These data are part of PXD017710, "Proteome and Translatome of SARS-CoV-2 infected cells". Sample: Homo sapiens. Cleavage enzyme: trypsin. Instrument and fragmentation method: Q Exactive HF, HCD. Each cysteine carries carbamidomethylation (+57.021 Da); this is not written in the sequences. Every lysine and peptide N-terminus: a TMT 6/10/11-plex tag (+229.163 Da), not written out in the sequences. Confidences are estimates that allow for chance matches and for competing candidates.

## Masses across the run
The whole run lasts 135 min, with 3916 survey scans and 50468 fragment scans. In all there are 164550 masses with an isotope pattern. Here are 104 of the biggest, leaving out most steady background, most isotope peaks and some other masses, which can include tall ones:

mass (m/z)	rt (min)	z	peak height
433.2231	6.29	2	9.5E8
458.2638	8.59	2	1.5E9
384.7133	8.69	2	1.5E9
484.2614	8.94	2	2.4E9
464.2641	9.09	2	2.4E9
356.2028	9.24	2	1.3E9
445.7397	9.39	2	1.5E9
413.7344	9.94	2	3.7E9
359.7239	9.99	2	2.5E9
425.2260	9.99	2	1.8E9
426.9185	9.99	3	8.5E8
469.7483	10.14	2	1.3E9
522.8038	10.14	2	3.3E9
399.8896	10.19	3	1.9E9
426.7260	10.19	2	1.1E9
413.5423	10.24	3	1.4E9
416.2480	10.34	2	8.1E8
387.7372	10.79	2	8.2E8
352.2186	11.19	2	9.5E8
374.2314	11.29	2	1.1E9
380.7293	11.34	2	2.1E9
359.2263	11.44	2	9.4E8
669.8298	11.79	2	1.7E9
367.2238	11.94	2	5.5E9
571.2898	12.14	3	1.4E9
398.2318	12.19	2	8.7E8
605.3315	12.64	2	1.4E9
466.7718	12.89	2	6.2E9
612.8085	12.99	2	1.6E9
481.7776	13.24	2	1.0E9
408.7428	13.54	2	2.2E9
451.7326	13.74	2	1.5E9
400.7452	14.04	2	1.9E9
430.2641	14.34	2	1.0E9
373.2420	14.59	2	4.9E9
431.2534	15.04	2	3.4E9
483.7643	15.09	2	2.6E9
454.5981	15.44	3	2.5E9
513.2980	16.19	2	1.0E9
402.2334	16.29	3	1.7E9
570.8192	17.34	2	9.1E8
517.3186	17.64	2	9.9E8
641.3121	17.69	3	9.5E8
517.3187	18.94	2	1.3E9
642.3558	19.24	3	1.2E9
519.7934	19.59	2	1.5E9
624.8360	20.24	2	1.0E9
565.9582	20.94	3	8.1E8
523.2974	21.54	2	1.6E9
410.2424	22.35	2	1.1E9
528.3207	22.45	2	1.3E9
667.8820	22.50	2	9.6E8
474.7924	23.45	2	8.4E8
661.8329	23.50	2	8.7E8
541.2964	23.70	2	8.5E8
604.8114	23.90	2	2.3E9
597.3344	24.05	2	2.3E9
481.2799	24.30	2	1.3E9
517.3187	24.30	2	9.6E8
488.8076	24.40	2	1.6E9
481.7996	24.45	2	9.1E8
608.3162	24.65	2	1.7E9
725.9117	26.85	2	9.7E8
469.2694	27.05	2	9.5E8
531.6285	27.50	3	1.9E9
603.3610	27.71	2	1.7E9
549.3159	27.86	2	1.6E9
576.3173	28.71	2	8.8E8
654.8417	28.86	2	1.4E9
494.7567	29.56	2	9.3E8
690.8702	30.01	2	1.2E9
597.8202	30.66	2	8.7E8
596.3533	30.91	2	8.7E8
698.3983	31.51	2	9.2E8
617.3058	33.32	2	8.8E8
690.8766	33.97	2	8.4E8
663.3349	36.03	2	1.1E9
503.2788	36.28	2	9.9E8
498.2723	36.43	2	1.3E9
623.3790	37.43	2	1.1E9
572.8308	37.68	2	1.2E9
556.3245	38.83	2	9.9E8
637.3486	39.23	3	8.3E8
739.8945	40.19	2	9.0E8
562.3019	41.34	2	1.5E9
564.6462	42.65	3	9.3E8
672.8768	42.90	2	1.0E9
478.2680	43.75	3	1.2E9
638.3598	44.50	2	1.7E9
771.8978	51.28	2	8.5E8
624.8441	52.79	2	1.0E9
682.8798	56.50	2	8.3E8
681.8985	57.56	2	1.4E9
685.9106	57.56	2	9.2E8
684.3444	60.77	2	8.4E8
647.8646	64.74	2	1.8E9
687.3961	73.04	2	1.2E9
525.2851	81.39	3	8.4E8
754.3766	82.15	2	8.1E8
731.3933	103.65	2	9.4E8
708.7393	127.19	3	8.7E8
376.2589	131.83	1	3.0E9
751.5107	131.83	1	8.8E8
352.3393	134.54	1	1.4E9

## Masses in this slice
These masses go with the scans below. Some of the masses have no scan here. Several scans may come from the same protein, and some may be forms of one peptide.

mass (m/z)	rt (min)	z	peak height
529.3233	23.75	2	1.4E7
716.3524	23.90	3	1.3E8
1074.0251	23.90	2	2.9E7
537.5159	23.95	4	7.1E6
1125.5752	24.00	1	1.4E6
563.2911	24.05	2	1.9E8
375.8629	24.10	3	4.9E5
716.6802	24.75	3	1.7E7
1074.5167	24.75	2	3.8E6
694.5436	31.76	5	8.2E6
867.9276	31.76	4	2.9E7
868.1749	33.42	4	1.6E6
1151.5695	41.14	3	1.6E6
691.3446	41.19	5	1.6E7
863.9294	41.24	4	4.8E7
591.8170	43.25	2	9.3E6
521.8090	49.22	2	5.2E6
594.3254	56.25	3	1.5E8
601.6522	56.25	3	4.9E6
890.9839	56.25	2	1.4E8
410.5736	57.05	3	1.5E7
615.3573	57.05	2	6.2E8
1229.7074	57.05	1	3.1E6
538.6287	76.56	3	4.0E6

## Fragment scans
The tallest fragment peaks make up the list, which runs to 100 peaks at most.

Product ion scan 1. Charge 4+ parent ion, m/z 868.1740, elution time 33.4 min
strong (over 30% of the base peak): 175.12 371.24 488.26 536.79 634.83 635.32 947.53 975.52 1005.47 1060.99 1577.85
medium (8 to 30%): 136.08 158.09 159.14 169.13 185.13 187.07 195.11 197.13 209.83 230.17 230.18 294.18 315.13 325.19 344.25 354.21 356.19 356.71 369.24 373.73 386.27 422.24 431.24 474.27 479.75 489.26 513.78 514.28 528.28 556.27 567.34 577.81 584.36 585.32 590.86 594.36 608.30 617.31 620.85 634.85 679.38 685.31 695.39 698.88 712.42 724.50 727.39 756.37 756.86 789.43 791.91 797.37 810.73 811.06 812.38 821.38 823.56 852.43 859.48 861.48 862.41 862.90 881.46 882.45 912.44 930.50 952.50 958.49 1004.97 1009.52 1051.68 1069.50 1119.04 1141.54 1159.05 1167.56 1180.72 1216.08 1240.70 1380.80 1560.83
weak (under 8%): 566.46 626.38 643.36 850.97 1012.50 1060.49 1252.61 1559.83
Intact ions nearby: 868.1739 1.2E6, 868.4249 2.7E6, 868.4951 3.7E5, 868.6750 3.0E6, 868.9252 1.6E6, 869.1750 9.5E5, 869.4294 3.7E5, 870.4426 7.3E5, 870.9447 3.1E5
Suggested sequence: RPQYSNPPVQGEVM(ox)EGADN(deam)QGAGEQGRPVR
Probability correct: 85%
Close rivals: RPQYSNPPVQGEVM(ox)EGADNQ(deam)GAGEQGRPVR, 10%
Same sequence; the site is what is uncertain.
Source protein: Y-box-binding protein 1 (YBX1, P67809)
Ion assignments under the best match: Y immonium 136.08 | y1-17 158.09 | internal PV-28 169.13 | y1 175.12 | internal GE 187.07 | internal PP 195.11 | internal PV 197.13 | cleaved tag 230.17 | internal PPV 294.18 | internal QGE 315.13 | internal PVQ 325.19 | y3-17 354.21 | y6^2 356.71 | y3 371.24 | b1 386.27 | b5-18^2 422.24 | b5^2 431.24 | b6-17^2 479.75 | b6^2 488.26 | y10^2 513.78 | b7-17^2 528.28 | b7^2 536.79 | y5-17 567.34 | y11^2 577.81 | y5 584.36 | b8^2 585.32 | b3-17 594.36 | internal PPVQGE 608.30 | b9^2 634.85 | y12^2 635.32 | y6-17 695.39 | b10^2 698.88 | y6 712.42 | b11^2 727.39 | y15^2 756.86 | b12^2 791.91 | y16-18^2 812.38 | y16^2 821.38 | b5 861.48 | y8-17 881.46 | a6 947.53 | y9-17 952.50 | b6-17 958.49 | b6 975.52 | y10-17 1009.52 | y12-17 1252.61

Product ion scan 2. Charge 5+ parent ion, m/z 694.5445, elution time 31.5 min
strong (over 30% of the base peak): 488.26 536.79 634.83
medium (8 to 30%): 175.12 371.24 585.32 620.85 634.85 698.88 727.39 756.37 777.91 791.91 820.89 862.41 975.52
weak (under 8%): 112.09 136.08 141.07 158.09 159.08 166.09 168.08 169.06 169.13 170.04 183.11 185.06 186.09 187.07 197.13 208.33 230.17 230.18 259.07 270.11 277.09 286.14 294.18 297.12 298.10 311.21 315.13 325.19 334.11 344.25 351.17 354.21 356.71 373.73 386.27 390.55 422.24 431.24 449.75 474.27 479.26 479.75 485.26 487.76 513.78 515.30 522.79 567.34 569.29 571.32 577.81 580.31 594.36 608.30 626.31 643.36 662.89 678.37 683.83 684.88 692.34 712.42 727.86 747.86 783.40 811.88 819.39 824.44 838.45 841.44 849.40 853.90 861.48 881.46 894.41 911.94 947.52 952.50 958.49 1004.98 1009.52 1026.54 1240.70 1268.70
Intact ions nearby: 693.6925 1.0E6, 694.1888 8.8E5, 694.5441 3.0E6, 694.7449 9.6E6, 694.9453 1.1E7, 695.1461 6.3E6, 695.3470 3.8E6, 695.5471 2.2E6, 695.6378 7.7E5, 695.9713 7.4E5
Against scan 1, this peptide measures about 0.98 Da lighter. The peaks in common include scan 1's b11^2, b12^2, y1, y3, y6, y6^2, y10^2 and y11^2. Moved by the same mass, divided by the ion's charge: that scan's y12^2 to 634.83, y15^2 to 756.37, y16^2 to 820.89.
Suggested sequence: RPQYSNPPVQGEVM(ox)EGADNQGAGEQGRPVR
Probability correct: 99%
Source protein: Y-box-binding protein 1 (YBX1, P67809)
Ion assignments: R-17 immonium 112.09 | Y immonium 136.08 | y1-17 158.09 | internal GE-28 159.08 | internal GE-18 169.06 | internal PV-28 169.13 | y1 175.12 | internal QG 186.09 | internal GE 187.07 | internal PV 197.13 | cleaved tag 230.17 | internal M(ox)E-18 259.07 | internal M(ox)E 277.09 | internal GEV 286.14 | internal PPV 294.18 | internal QGE-18 297.12 | internal QGE 315.13 | internal PVQ 325.19 | internal M(ox)EG 334.11 | y3-17 354.21 | y6^2 356.71 | y3 371.24 | b1 386.27 | b5-18^2 422.24 | b5^2 431.24 | y8^2 449.75 | b6-18^2 479.26 | b6-17^2 479.75 | y9^2 485.26 | b6^2 488.26 | y10^2 513.78 | b7^2 536.79 | y5-17 567.34 | y11-17^2 569.29 | y11^2 577.81 | b8^2 585.32 | b3-17 594.36 | internal PPVQGE 608.30 | y12-17^2 626.31 | y12^2 634.83 | b9^2 634.85 | y13-17^2 683.83 | y13^2 692.34 | b10^2 698.88 | y6 712.42 | b11^2 727.39 | y14^2 727.86 | y15-17^2 747.86 | y15^2 756.37 | b12-17^2 783.40 | b12^2 791.91 | y16-18^2 811.88 | y16^2 820.89 | y7-17 824.44 | b13^2 841.44 | b5 861.48 | y17-64^2 862.41 | y8-17 881.46 | y17^2 894.41 | a6 947.52 | y9-17 952.50 | b6-17 958.49 | b6 975.52 | y10-17 1009.52 | y10 1026.54 | a9 1240.70 | b9 1268.70

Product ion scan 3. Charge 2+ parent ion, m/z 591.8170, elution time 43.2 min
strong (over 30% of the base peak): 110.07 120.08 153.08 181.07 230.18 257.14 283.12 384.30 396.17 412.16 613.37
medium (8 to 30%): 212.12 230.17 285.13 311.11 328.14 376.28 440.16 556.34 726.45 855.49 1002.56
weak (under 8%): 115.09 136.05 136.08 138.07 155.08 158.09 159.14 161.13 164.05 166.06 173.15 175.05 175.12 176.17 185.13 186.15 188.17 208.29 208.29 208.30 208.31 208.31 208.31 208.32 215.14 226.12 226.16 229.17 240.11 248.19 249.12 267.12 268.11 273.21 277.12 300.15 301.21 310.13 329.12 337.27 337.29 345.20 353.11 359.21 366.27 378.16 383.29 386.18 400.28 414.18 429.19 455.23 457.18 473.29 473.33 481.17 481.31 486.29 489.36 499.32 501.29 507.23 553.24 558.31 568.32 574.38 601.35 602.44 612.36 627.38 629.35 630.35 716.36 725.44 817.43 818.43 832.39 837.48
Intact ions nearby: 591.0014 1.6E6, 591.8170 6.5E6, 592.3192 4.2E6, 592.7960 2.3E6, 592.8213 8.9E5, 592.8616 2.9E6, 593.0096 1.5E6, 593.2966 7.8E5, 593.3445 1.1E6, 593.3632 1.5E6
Suggested sequence: no reliable match

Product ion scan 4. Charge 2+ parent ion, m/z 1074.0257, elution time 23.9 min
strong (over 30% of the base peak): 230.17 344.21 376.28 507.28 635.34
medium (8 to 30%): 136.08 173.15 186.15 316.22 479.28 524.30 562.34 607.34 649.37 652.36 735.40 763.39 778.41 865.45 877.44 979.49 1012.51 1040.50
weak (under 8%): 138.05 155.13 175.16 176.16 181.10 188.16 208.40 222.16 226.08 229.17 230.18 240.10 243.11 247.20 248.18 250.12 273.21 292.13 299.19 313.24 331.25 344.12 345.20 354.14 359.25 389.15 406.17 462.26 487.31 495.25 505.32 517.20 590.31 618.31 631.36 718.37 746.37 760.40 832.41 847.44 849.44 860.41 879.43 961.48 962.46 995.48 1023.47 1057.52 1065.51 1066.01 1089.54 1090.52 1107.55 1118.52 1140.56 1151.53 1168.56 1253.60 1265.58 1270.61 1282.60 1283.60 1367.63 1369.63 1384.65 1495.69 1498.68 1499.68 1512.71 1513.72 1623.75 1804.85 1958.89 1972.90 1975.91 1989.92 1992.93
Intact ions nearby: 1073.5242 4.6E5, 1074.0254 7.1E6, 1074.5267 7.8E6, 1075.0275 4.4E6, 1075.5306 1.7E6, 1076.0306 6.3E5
Suggested sequence: NYQQNYQNSESGEK
Probability correct: 99%
Source protein: Y-box-binding protein 1 (YBX1, P67809)
Ion assignments: Y immonium 136.08 | cleaved tag 230.17 | internal QN 243.11 | internal YQ 292.13 | a1 316.22 | b1 344.21 | y1-17 359.25 | y1 376.28 | internal QNY 406.17 | a2 479.28 | y2-18 487.31 | y2 505.32 | b2 507.28 | y3 562.34 | a3 607.34 | b3-17 618.31 | y4-18 631.36 | b3 635.34 | y4 649.37 | a4 735.40 | b4-17 746.37 | y5-18 760.40 | b4 763.39 | y5 778.41 | y6-18 847.44 | a5 849.44 | b5-17 860.41 | y6 865.45 | b5 877.44 | y7-18 961.48 | y7-17 962.46 | y7 979.49 | a6 1012.51 | b6-17 1023.47 | b6 1040.50 | prec-17^2 1065.51 | y8-18 1089.54 | y8-17 1090.52 | y8 1107.55 | a7 1140.56 | b7-17 1151.53 | b7 1168.56 | y9-17 1253.60 | b8-17 1265.58 | y9 1270.61 | b8 1282.60 | b8 iso1 1283.60 | y10-17 1367.63 | b9 1369.63 | y10 1384.65 | y11-17 1495.69 | b10 1498.68 | b10 iso1 1499.68 | y11 1512.71 | y11 iso1 1513.72 | y12-17 1623.75

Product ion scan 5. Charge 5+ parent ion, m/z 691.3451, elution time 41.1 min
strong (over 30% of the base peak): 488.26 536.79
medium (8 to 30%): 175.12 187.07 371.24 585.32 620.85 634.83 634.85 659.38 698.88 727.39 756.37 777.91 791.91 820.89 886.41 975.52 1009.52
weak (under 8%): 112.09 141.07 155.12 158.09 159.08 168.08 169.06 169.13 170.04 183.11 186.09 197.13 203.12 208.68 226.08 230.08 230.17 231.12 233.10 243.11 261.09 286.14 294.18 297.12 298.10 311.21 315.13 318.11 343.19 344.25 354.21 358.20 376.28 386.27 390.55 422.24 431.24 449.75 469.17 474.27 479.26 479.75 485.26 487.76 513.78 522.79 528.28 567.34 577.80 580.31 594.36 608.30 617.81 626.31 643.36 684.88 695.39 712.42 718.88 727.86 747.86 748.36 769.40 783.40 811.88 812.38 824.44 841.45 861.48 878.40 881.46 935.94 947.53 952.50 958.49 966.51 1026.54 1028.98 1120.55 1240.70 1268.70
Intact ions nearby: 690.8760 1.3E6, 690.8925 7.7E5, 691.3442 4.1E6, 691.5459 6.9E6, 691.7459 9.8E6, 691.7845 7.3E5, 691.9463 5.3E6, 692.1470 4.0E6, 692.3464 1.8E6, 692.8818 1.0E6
Against scan 2, the neutral mass is about 16.00 Da lighter. Recurring here: scan 2's y9^2, y10, y10^2, y11^2, y12^2, y14^2, y15^2 and y16^2. Shifted by that mass, divided by the ion's charge: scan 2's y17^2 to 886.41.
Suggested sequence: RPQYSNPPVQGEVMEGADNQGAGEQGRPVR
Probability correct: 99%
Source protein: Y-box-binding protein 1 (YBX1, P67809)
Ion assignments: R-17 immonium 112.09 | y1-17 158.09 | internal GE-28 159.08 | internal GE-18 169.06 | internal PV-28 169.13 | y1 175.12 | internal QG 186.09 | internal GE 187.07 | internal PV 197.13 | internal VM-28 203.12 | internal DN 230.08 | cleaved tag 230.17 | internal VM 231.12 | internal ME-28 233.10 | internal NQ 243.11 | internal ME 261.09 | internal GEV 286.14 | internal PPV 294.18 | internal QGE-18 297.12 | internal QGE 315.13 | internal MEG 318.11 | y3-17 354.21 | y3 371.24 | b1 386.27 | b5-18^2 422.24 | b5^2 431.24 | y8^2 449.75 | b6-18^2 479.26 | b6-17^2 479.75 | y9^2 485.26 | b6^2 488.26 | y10^2 513.78 | b7-17^2 528.28 | b7^2 536.79 | y5-17 567.34 | y11^2 577.80 | b8^2 585.32 | b3-17 594.36 | internal PPVQGE 608.30 | y12-17^2 626.31 | y12^2 634.83 | b9^2 634.85 | y6-17 695.39 | b10^2 698.88 | y6 712.42 | b11-17^2 718.88 | b11^2 727.39 | y14^2 727.86 | y15-17^2 747.86 | y15-17^2 iso1 748.36 | y15^2 756.37 | b12-17^2 783.40 | b12^2 791.91 | y16-18^2 811.88 | y16-17^2 812.38 | y16^2 820.89 | y7-17 824.44 | b13^2 841.45 | b5 861.48 | y8-17 881.46 | y17^2 886.41 | y18^2 935.94 | a6 947.53 | y9-17 952.50 | b6-17 958.49 | b6 975.52 | y10-17 1009.52 | y10 1026.54 | y20^2 1028.98 | a9 1240.70 | b9 1268.70

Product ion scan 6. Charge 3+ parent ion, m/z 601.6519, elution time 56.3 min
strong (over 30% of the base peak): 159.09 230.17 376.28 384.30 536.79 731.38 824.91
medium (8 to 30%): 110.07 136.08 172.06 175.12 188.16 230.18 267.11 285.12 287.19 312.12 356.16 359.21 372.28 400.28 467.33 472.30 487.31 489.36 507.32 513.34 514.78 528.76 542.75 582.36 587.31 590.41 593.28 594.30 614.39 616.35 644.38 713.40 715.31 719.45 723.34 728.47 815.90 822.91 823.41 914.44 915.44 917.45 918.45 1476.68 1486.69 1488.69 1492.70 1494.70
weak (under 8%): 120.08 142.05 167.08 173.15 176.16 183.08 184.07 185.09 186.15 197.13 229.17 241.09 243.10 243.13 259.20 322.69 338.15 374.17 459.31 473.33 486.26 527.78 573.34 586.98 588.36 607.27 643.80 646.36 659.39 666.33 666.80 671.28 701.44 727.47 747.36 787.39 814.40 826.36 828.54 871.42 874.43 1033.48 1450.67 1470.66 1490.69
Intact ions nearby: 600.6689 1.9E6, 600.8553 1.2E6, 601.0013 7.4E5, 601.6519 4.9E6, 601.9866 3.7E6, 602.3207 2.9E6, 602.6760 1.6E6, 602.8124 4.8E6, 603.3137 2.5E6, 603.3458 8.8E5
Suggested sequence: GLSEDTTEETLK with a sodium ion in place of a proton (+21.982 Da); the site is not settled
Probability correct: 90%
Source protein: Nucleolin (NCL, P19338)
Ion assignments: cleaved tag 230.17 | a1 259.20 | b1 287.19 | a2 372.28 | y1 376.28 | b2 400.28 | a3 459.31 | y6^2 486.26 | b3 487.31 | y2 489.36 | y7-18^2 527.78 | y7^2 536.79 | a4 588.36 | y3 590.41 | y8^2 594.30 | b4 616.35 | y4-18 701.44 | y4 719.45 | b5 731.38

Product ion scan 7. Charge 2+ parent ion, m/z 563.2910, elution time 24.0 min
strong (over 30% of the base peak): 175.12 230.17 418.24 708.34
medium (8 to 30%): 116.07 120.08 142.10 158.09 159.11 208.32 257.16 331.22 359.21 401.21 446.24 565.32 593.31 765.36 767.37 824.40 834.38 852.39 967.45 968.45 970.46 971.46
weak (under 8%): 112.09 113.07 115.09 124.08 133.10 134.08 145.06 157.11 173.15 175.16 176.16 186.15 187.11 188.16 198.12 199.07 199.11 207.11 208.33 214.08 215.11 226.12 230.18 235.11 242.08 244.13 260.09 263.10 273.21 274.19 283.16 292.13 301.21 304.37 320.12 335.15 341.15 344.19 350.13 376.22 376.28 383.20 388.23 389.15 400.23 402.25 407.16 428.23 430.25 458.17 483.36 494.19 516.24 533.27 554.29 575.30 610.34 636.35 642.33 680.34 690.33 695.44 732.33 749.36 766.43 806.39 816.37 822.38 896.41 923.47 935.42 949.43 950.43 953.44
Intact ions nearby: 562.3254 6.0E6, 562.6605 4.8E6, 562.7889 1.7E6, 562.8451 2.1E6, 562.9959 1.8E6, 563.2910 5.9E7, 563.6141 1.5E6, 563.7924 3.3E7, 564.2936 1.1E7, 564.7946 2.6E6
Suggested sequence: ESFDGSVR
Probability correct: 99%
Source protein: Nucleolin (NCL, P19338)
Ion assignments: R-17 immonium 112.09 | F immonium 120.08 | internal GS 145.06 | y1-18 157.11 | y1-17 158.09 | internal SV-28 159.11 | y1 175.12 | internal SV 187.11 | internal SF-28 207.11 | internal GSV-18 226.12 | cleaved tag 230.17 | internal SF 235.11 | internal DGS-18 242.08 | internal GSV 244.13 | y2-17 257.16 | internal DGS 260.09 | internal FD 263.10 | y2 274.19 | internal FDG 320.12 | a1 331.22 | y3-17 344.19 | internal SFD 350.13 | b1 359.21 | y4-18 400.23 | y4-17 401.21 | internal SFDG 407.16 | y4 418.24 | b2-18 428.23 | b2 446.24 | y5-17 516.24 | y5 533.27 | prec-18^2 554.29 | a3 565.32 | b3-18 575.30 | b3 593.31 | y6 680.34 | b4-18 690.33 | b4 708.34 | y7-18 749.36 | b5 765.36 | y7 767.37 | a6 824.40 | b6-18 834.38 | b6 852.39

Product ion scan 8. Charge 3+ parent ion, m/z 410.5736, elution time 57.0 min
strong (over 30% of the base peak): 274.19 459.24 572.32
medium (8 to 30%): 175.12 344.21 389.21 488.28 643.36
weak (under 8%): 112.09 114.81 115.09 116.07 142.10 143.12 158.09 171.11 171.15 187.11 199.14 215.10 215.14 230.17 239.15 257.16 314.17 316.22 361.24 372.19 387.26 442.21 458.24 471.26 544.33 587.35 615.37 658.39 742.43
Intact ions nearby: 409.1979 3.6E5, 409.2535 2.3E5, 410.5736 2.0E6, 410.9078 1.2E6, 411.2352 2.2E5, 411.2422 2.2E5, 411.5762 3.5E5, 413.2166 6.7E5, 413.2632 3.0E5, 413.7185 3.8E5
Suggested sequence: NDLAVVDVR
Probability correct: 99%
Source protein: Nucleolin (NCL, P19338)
Ion assignments: R-17 immonium 112.09 | internal AV-28 143.12 | y1-17 158.09 | internal AV 171.11 | internal VV-28 171.15 | y1 175.12 | internal VD-28 187.11 | internal VV 199.14 | internal VD 215.10 | cleaved tag 230.17 | y2-17 257.16 | y2 274.19 | internal VVD 314.17 | a1 316.22 | b1 344.21 | y3-17 372.19 | y3 389.21 | b2-17 442.21 | b2 459.24 | y4-17 471.26 | y4 488.28 | a3 544.33 | b3 572.32 | y5 587.35 | a4 615.37 | b4 643.36 | y6 658.39 | b5 742.43

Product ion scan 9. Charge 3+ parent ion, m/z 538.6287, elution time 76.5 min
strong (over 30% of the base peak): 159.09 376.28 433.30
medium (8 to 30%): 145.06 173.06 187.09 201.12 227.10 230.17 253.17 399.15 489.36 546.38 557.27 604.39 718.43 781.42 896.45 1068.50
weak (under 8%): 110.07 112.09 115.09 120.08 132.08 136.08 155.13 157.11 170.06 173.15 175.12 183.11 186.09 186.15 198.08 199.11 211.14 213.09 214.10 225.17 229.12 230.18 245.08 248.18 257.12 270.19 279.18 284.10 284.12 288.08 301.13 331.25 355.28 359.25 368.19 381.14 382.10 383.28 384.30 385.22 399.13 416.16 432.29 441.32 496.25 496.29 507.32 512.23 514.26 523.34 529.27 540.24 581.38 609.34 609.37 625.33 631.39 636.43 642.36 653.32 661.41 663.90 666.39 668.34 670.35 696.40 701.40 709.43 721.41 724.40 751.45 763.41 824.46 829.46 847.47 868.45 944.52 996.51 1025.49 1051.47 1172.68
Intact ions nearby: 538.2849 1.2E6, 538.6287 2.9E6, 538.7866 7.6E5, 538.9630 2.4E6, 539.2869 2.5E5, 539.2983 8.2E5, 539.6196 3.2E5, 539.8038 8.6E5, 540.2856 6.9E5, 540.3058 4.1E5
Suggested sequence: unassigned

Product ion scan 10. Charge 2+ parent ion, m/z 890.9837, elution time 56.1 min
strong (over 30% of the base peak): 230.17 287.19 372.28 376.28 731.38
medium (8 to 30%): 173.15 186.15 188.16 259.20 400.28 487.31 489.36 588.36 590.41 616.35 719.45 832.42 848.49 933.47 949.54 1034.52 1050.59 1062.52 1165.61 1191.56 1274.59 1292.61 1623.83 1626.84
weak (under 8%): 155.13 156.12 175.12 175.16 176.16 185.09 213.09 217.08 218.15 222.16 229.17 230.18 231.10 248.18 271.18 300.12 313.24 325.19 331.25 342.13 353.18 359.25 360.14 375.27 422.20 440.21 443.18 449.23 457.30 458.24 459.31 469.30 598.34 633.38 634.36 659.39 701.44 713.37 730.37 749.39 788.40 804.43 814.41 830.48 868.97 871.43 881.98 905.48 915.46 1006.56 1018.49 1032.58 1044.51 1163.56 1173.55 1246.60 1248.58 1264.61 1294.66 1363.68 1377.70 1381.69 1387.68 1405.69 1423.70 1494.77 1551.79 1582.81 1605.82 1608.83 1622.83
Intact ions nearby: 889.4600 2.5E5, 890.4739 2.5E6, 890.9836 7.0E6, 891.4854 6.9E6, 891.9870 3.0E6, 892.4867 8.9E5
Relative to scan 6, the neutral mass is about 21.98 Da lighter. The peaks in common include scan 6's b2, b3, b4, b5, y1, y2, y3 and y4.
Suggested sequence: GLSEDTTEETLK
Probability correct: 99%
Source protein: Nucleolin (NCL, P19338)
Ion assignments: internal TE-18 213.09 | internal SE 217.08 | cleaved tag 230.17 | internal TE 231.10 | a1 259.20 | b1 287.19 | internal TEE-18 342.13 | y1-17 359.25 | internal TEE 360.14 | a2 372.28 | y1 376.28 | b2 400.28 | a3 459.31 | b3-18 469.30 | b3 487.31 | y2 489.36 | a4 588.36 | y3 590.41 | b4-18 598.34 | b4 616.35 | y4-18 701.44 | b5-18 713.37 | y4 719.45 | b5 731.38 | a6 804.43 | b6-18 814.41 | y5-18 830.48 | b6 832.42 | y5 848.49 | prec-18^2 881.98 | a7 905.48 | b7-18 915.46 | b7 933.47 | y6 949.54 | y7-18 1032.58 | a8 1034.52 | b8-18 1044.51 | y7 1050.59 | b8 1062.52 | a9 1163.56 | y8 1165.61 | b9-18 1173.55 | b9 1191.56 | a10 1264.61 | b10-18 1274.59 | b10 1292.61 | y9 1294.66 | y10-18 1363.68 | a11 1377.70 | y10 1381.69 | b11-18 1387.68 | b11 1405.69 | y11 1494.77

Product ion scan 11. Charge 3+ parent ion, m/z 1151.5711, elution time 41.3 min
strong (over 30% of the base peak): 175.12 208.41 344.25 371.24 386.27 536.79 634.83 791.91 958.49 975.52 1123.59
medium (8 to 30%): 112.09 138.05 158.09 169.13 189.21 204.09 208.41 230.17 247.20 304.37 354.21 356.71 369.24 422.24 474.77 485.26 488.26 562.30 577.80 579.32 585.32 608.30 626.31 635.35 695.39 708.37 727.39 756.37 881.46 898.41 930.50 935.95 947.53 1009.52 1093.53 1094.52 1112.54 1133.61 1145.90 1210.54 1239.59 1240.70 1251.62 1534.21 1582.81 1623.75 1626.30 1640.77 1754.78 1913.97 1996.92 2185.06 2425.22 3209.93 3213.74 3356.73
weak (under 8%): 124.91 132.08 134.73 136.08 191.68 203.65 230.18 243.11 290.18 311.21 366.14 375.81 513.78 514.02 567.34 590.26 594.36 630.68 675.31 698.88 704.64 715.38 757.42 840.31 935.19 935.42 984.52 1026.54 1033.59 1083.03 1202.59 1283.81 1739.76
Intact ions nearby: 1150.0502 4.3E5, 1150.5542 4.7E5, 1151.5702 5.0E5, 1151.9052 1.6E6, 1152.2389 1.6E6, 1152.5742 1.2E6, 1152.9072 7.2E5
Same neutral mass as scan 5, in a different charge state and at about the same time. Shared peaks include that scan's y3, y9^2, y10, y10^2, y11^2, y12^2, y15^2 and y18^2.
Suggested sequence: RPQYSNPPVQGEVMEGADNQGAGEQGRPVR
Probability correct: 99%
Source protein: Y-box-binding protein 1 (YBX1, P67809)
Ion assignments: R-17 immonium 112.09 | Y immonium 136.08 | y1-17 158.09 | y1 175.12 | cleaved tag 230.17 | internal NQ 243.11 | y3-17 354.21 | y6^2 356.71 | y3 371.24 | b1 386.27 | b5-18^2 422.24 | y9^2 485.26 | b6^2 488.26 | y10^2 513.78 | b7^2 536.79 | y5-17 567.34 | y11^2 577.80 | b8^2 585.32 | internal PQYSN 590.26 | b3-17 594.36 | internal PPVQGE 608.30 | y12-17^2 626.31 | y12^2 634.83 | y6-17 695.39 | b10^2 698.88 | b11^2 727.39 | y15^2 756.37 | b4-17 757.42 | b12^2 791.91 | y8-17 881.46 | y18^2 935.95 | a6 947.53 | b6-17 958.49 | b6 975.52 | y10-17 1009.52 | y10 1026.54 | prec-17^3 1145.90 | y24^2 1239.59 | y12-17 1251.62 | y29^2 1534.21 | b12 1582.81 | y16-17 1623.75 | y16 1640.77 | y17-17 1754.78 | b18 2185.06

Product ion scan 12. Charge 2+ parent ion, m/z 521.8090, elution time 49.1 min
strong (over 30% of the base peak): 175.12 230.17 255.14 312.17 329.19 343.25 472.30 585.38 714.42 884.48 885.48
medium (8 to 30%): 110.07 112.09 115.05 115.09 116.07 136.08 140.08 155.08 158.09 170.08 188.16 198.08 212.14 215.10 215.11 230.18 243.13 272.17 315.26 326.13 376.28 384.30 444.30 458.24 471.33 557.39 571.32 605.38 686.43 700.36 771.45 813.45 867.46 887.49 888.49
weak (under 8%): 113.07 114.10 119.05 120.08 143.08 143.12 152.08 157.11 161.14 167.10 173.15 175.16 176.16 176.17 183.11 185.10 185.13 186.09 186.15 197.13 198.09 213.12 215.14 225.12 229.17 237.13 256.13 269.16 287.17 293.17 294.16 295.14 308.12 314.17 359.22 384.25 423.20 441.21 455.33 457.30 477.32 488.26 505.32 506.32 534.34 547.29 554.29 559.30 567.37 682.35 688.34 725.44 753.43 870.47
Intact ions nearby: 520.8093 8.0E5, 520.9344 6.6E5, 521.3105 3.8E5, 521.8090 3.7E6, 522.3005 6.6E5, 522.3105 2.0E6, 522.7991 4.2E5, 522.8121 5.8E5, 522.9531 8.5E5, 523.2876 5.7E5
Suggested sequence: LELQ(deam)GPR
Probability correct: 95%
Source protein: Nucleolin (NCL, P19338) (or a close relative)
Ion assignments: R-17 immonium 112.09 | internal GP 155.08 | y1-18 157.11 | y1-17 158.09 | y1 175.12 | internal EL-28 215.14 | internal EL-18 225.12 | cleaved tag 230.17 | internal EL 243.13 | y2-17 255.14 | y2 272.17 | y3-17 312.17 | a1 315.26 | y3 329.19 | b1 343.25 | y4-17 441.21 | a2 444.30 | y4 458.24 | b2 472.30 | y5-17 554.29 | a3 557.39 | b3-18 567.37 | y5 571.32 | b3 585.38 | y6-18 682.35 | a4 686.43 | y6 700.36 | b4 714.42 | b5-18 753.43 | b5 771.45

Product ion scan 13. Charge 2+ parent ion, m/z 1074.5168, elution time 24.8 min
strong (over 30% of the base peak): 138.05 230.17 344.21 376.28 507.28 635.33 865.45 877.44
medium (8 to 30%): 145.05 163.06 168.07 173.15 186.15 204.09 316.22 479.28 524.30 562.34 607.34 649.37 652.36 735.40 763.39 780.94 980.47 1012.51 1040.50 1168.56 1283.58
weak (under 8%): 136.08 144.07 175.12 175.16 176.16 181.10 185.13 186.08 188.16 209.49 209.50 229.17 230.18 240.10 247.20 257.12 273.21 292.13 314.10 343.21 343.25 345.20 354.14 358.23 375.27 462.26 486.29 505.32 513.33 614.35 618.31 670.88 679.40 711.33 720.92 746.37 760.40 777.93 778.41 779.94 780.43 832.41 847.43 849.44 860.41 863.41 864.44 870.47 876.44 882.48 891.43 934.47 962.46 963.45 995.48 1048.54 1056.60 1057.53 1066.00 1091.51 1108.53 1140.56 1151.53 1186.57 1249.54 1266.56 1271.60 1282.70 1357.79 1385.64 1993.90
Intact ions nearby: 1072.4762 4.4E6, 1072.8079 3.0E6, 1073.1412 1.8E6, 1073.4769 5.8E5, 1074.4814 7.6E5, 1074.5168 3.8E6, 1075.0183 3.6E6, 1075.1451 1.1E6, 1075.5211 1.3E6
Against scan 4, this peptide measures about 0.98 Da heavier. Shared peaks include that scan's b6, b7, y1, y2, y3, y4, y5 and y6. Shifted by that mass: scan 4's b8 to 1283.58, y7 to 980.47, y8 to 1108.53, y9 to 1271.60, y10 to 1385.64.
Suggested sequence: NYQQNYQN(deam)SESGEK
Probability correct: 99%
Source protein: Y-box-binding protein 1 (YBX1, P67809)
Ion assignments: Y immonium 136.08 | cleaved tag 230.17 | internal QQ 257.12 | internal YQ 292.13 | a1 316.22 | b1 344.21 | y1 376.28 | a2 479.28 | y2 505.32 | b2 507.28 | y3 562.34 | a3 607.34 | b3-17 618.31 | b3 635.33 | y4 649.37 | a4 735.40 | b4-17 746.37 | y5-18 760.40 | b4 763.39 | y5 778.41 | y6-18 847.43 | a5 849.44 | b5-17 860.41 | y6 865.45 | b5 877.44 | y7-18 962.46 | y7-17 963.45 | y7 980.47 | a6 1012.51 | b6 1040.50 | prec-17^2 1066.00 | y8-17 1091.51 | y8 1108.53 | a7 1140.56 | b7-17 1151.53 | b7 1168.56 | b8-17 1266.56 | y9 1271.60 | b8 1283.58 | y10 1385.64

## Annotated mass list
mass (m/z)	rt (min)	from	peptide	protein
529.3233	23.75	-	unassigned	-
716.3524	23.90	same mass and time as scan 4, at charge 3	NYQQNYQNSESGEK	YBX1
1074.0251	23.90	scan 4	NYQQNYQNSESGEK	YBX1
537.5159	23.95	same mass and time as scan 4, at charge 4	NYQQNYQNSESGEK	YBX1
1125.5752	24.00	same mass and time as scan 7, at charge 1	ESFDGSVR	NCL
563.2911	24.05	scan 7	ESFDGSVR	NCL
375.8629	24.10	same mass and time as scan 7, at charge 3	ESFDGSVR	NCL
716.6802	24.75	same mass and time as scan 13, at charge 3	NYQQNYQN(deam)SESGEK	YBX1
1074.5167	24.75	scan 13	NYQQNYQN(deam)SESGEK	YBX1
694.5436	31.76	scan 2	RPQYSNPPVQGEVM(ox)EGADNQGAGEQGRPVR	YBX1
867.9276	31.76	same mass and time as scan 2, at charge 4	RPQYSNPPVQGEVM(ox)EGADNQGAGEQGRPVR	YBX1
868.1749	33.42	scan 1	RPQYSNPPVQGEVM(ox)EGADN(deam)QGAGEQGRPVR (site uncertain)	YBX1
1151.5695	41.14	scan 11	RPQYSNPPVQGEVMEGADNQGAGEQGRPVR	YBX1
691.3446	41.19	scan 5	RPQYSNPPVQGEVMEGADNQGAGEQGRPVR	YBX1
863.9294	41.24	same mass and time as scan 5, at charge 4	RPQYSNPPVQGEVMEGADNQGAGEQGRPVR	YBX1
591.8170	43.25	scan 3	unassigned	-
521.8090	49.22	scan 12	LELQ(deam)GPR	NCL (or a close relative)
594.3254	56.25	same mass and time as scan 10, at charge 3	GLSEDTTEETLK	NCL
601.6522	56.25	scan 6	GLSEDTTEETLK, carrying a sodium ion in place of a proton (+21.982 Da) at an undetermined site	NCL
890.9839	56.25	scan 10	GLSEDTTEETLK	NCL
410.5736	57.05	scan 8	NDLAVVDVR	NCL
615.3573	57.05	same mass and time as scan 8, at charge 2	NDLAVVDVR	NCL
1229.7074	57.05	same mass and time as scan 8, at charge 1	NDLAVVDVR	NCL
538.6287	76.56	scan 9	unassigned	-

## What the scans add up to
- Scans 1, 2, 4, 5, 11 and 13: 2 peptides of Y-box-binding protein 1 (YBX1, P67809). These scans cover residues 157-170 and 205-234 of its 324 residues.
- Scans 6, 7, 8, 10 and 12: 4 peptides of Nucleolin (NCL, P19338). These scans cover residues 334-342, 555-561 and 578-597 of its 710 residues. 1 of the peptides could also come from a close relative.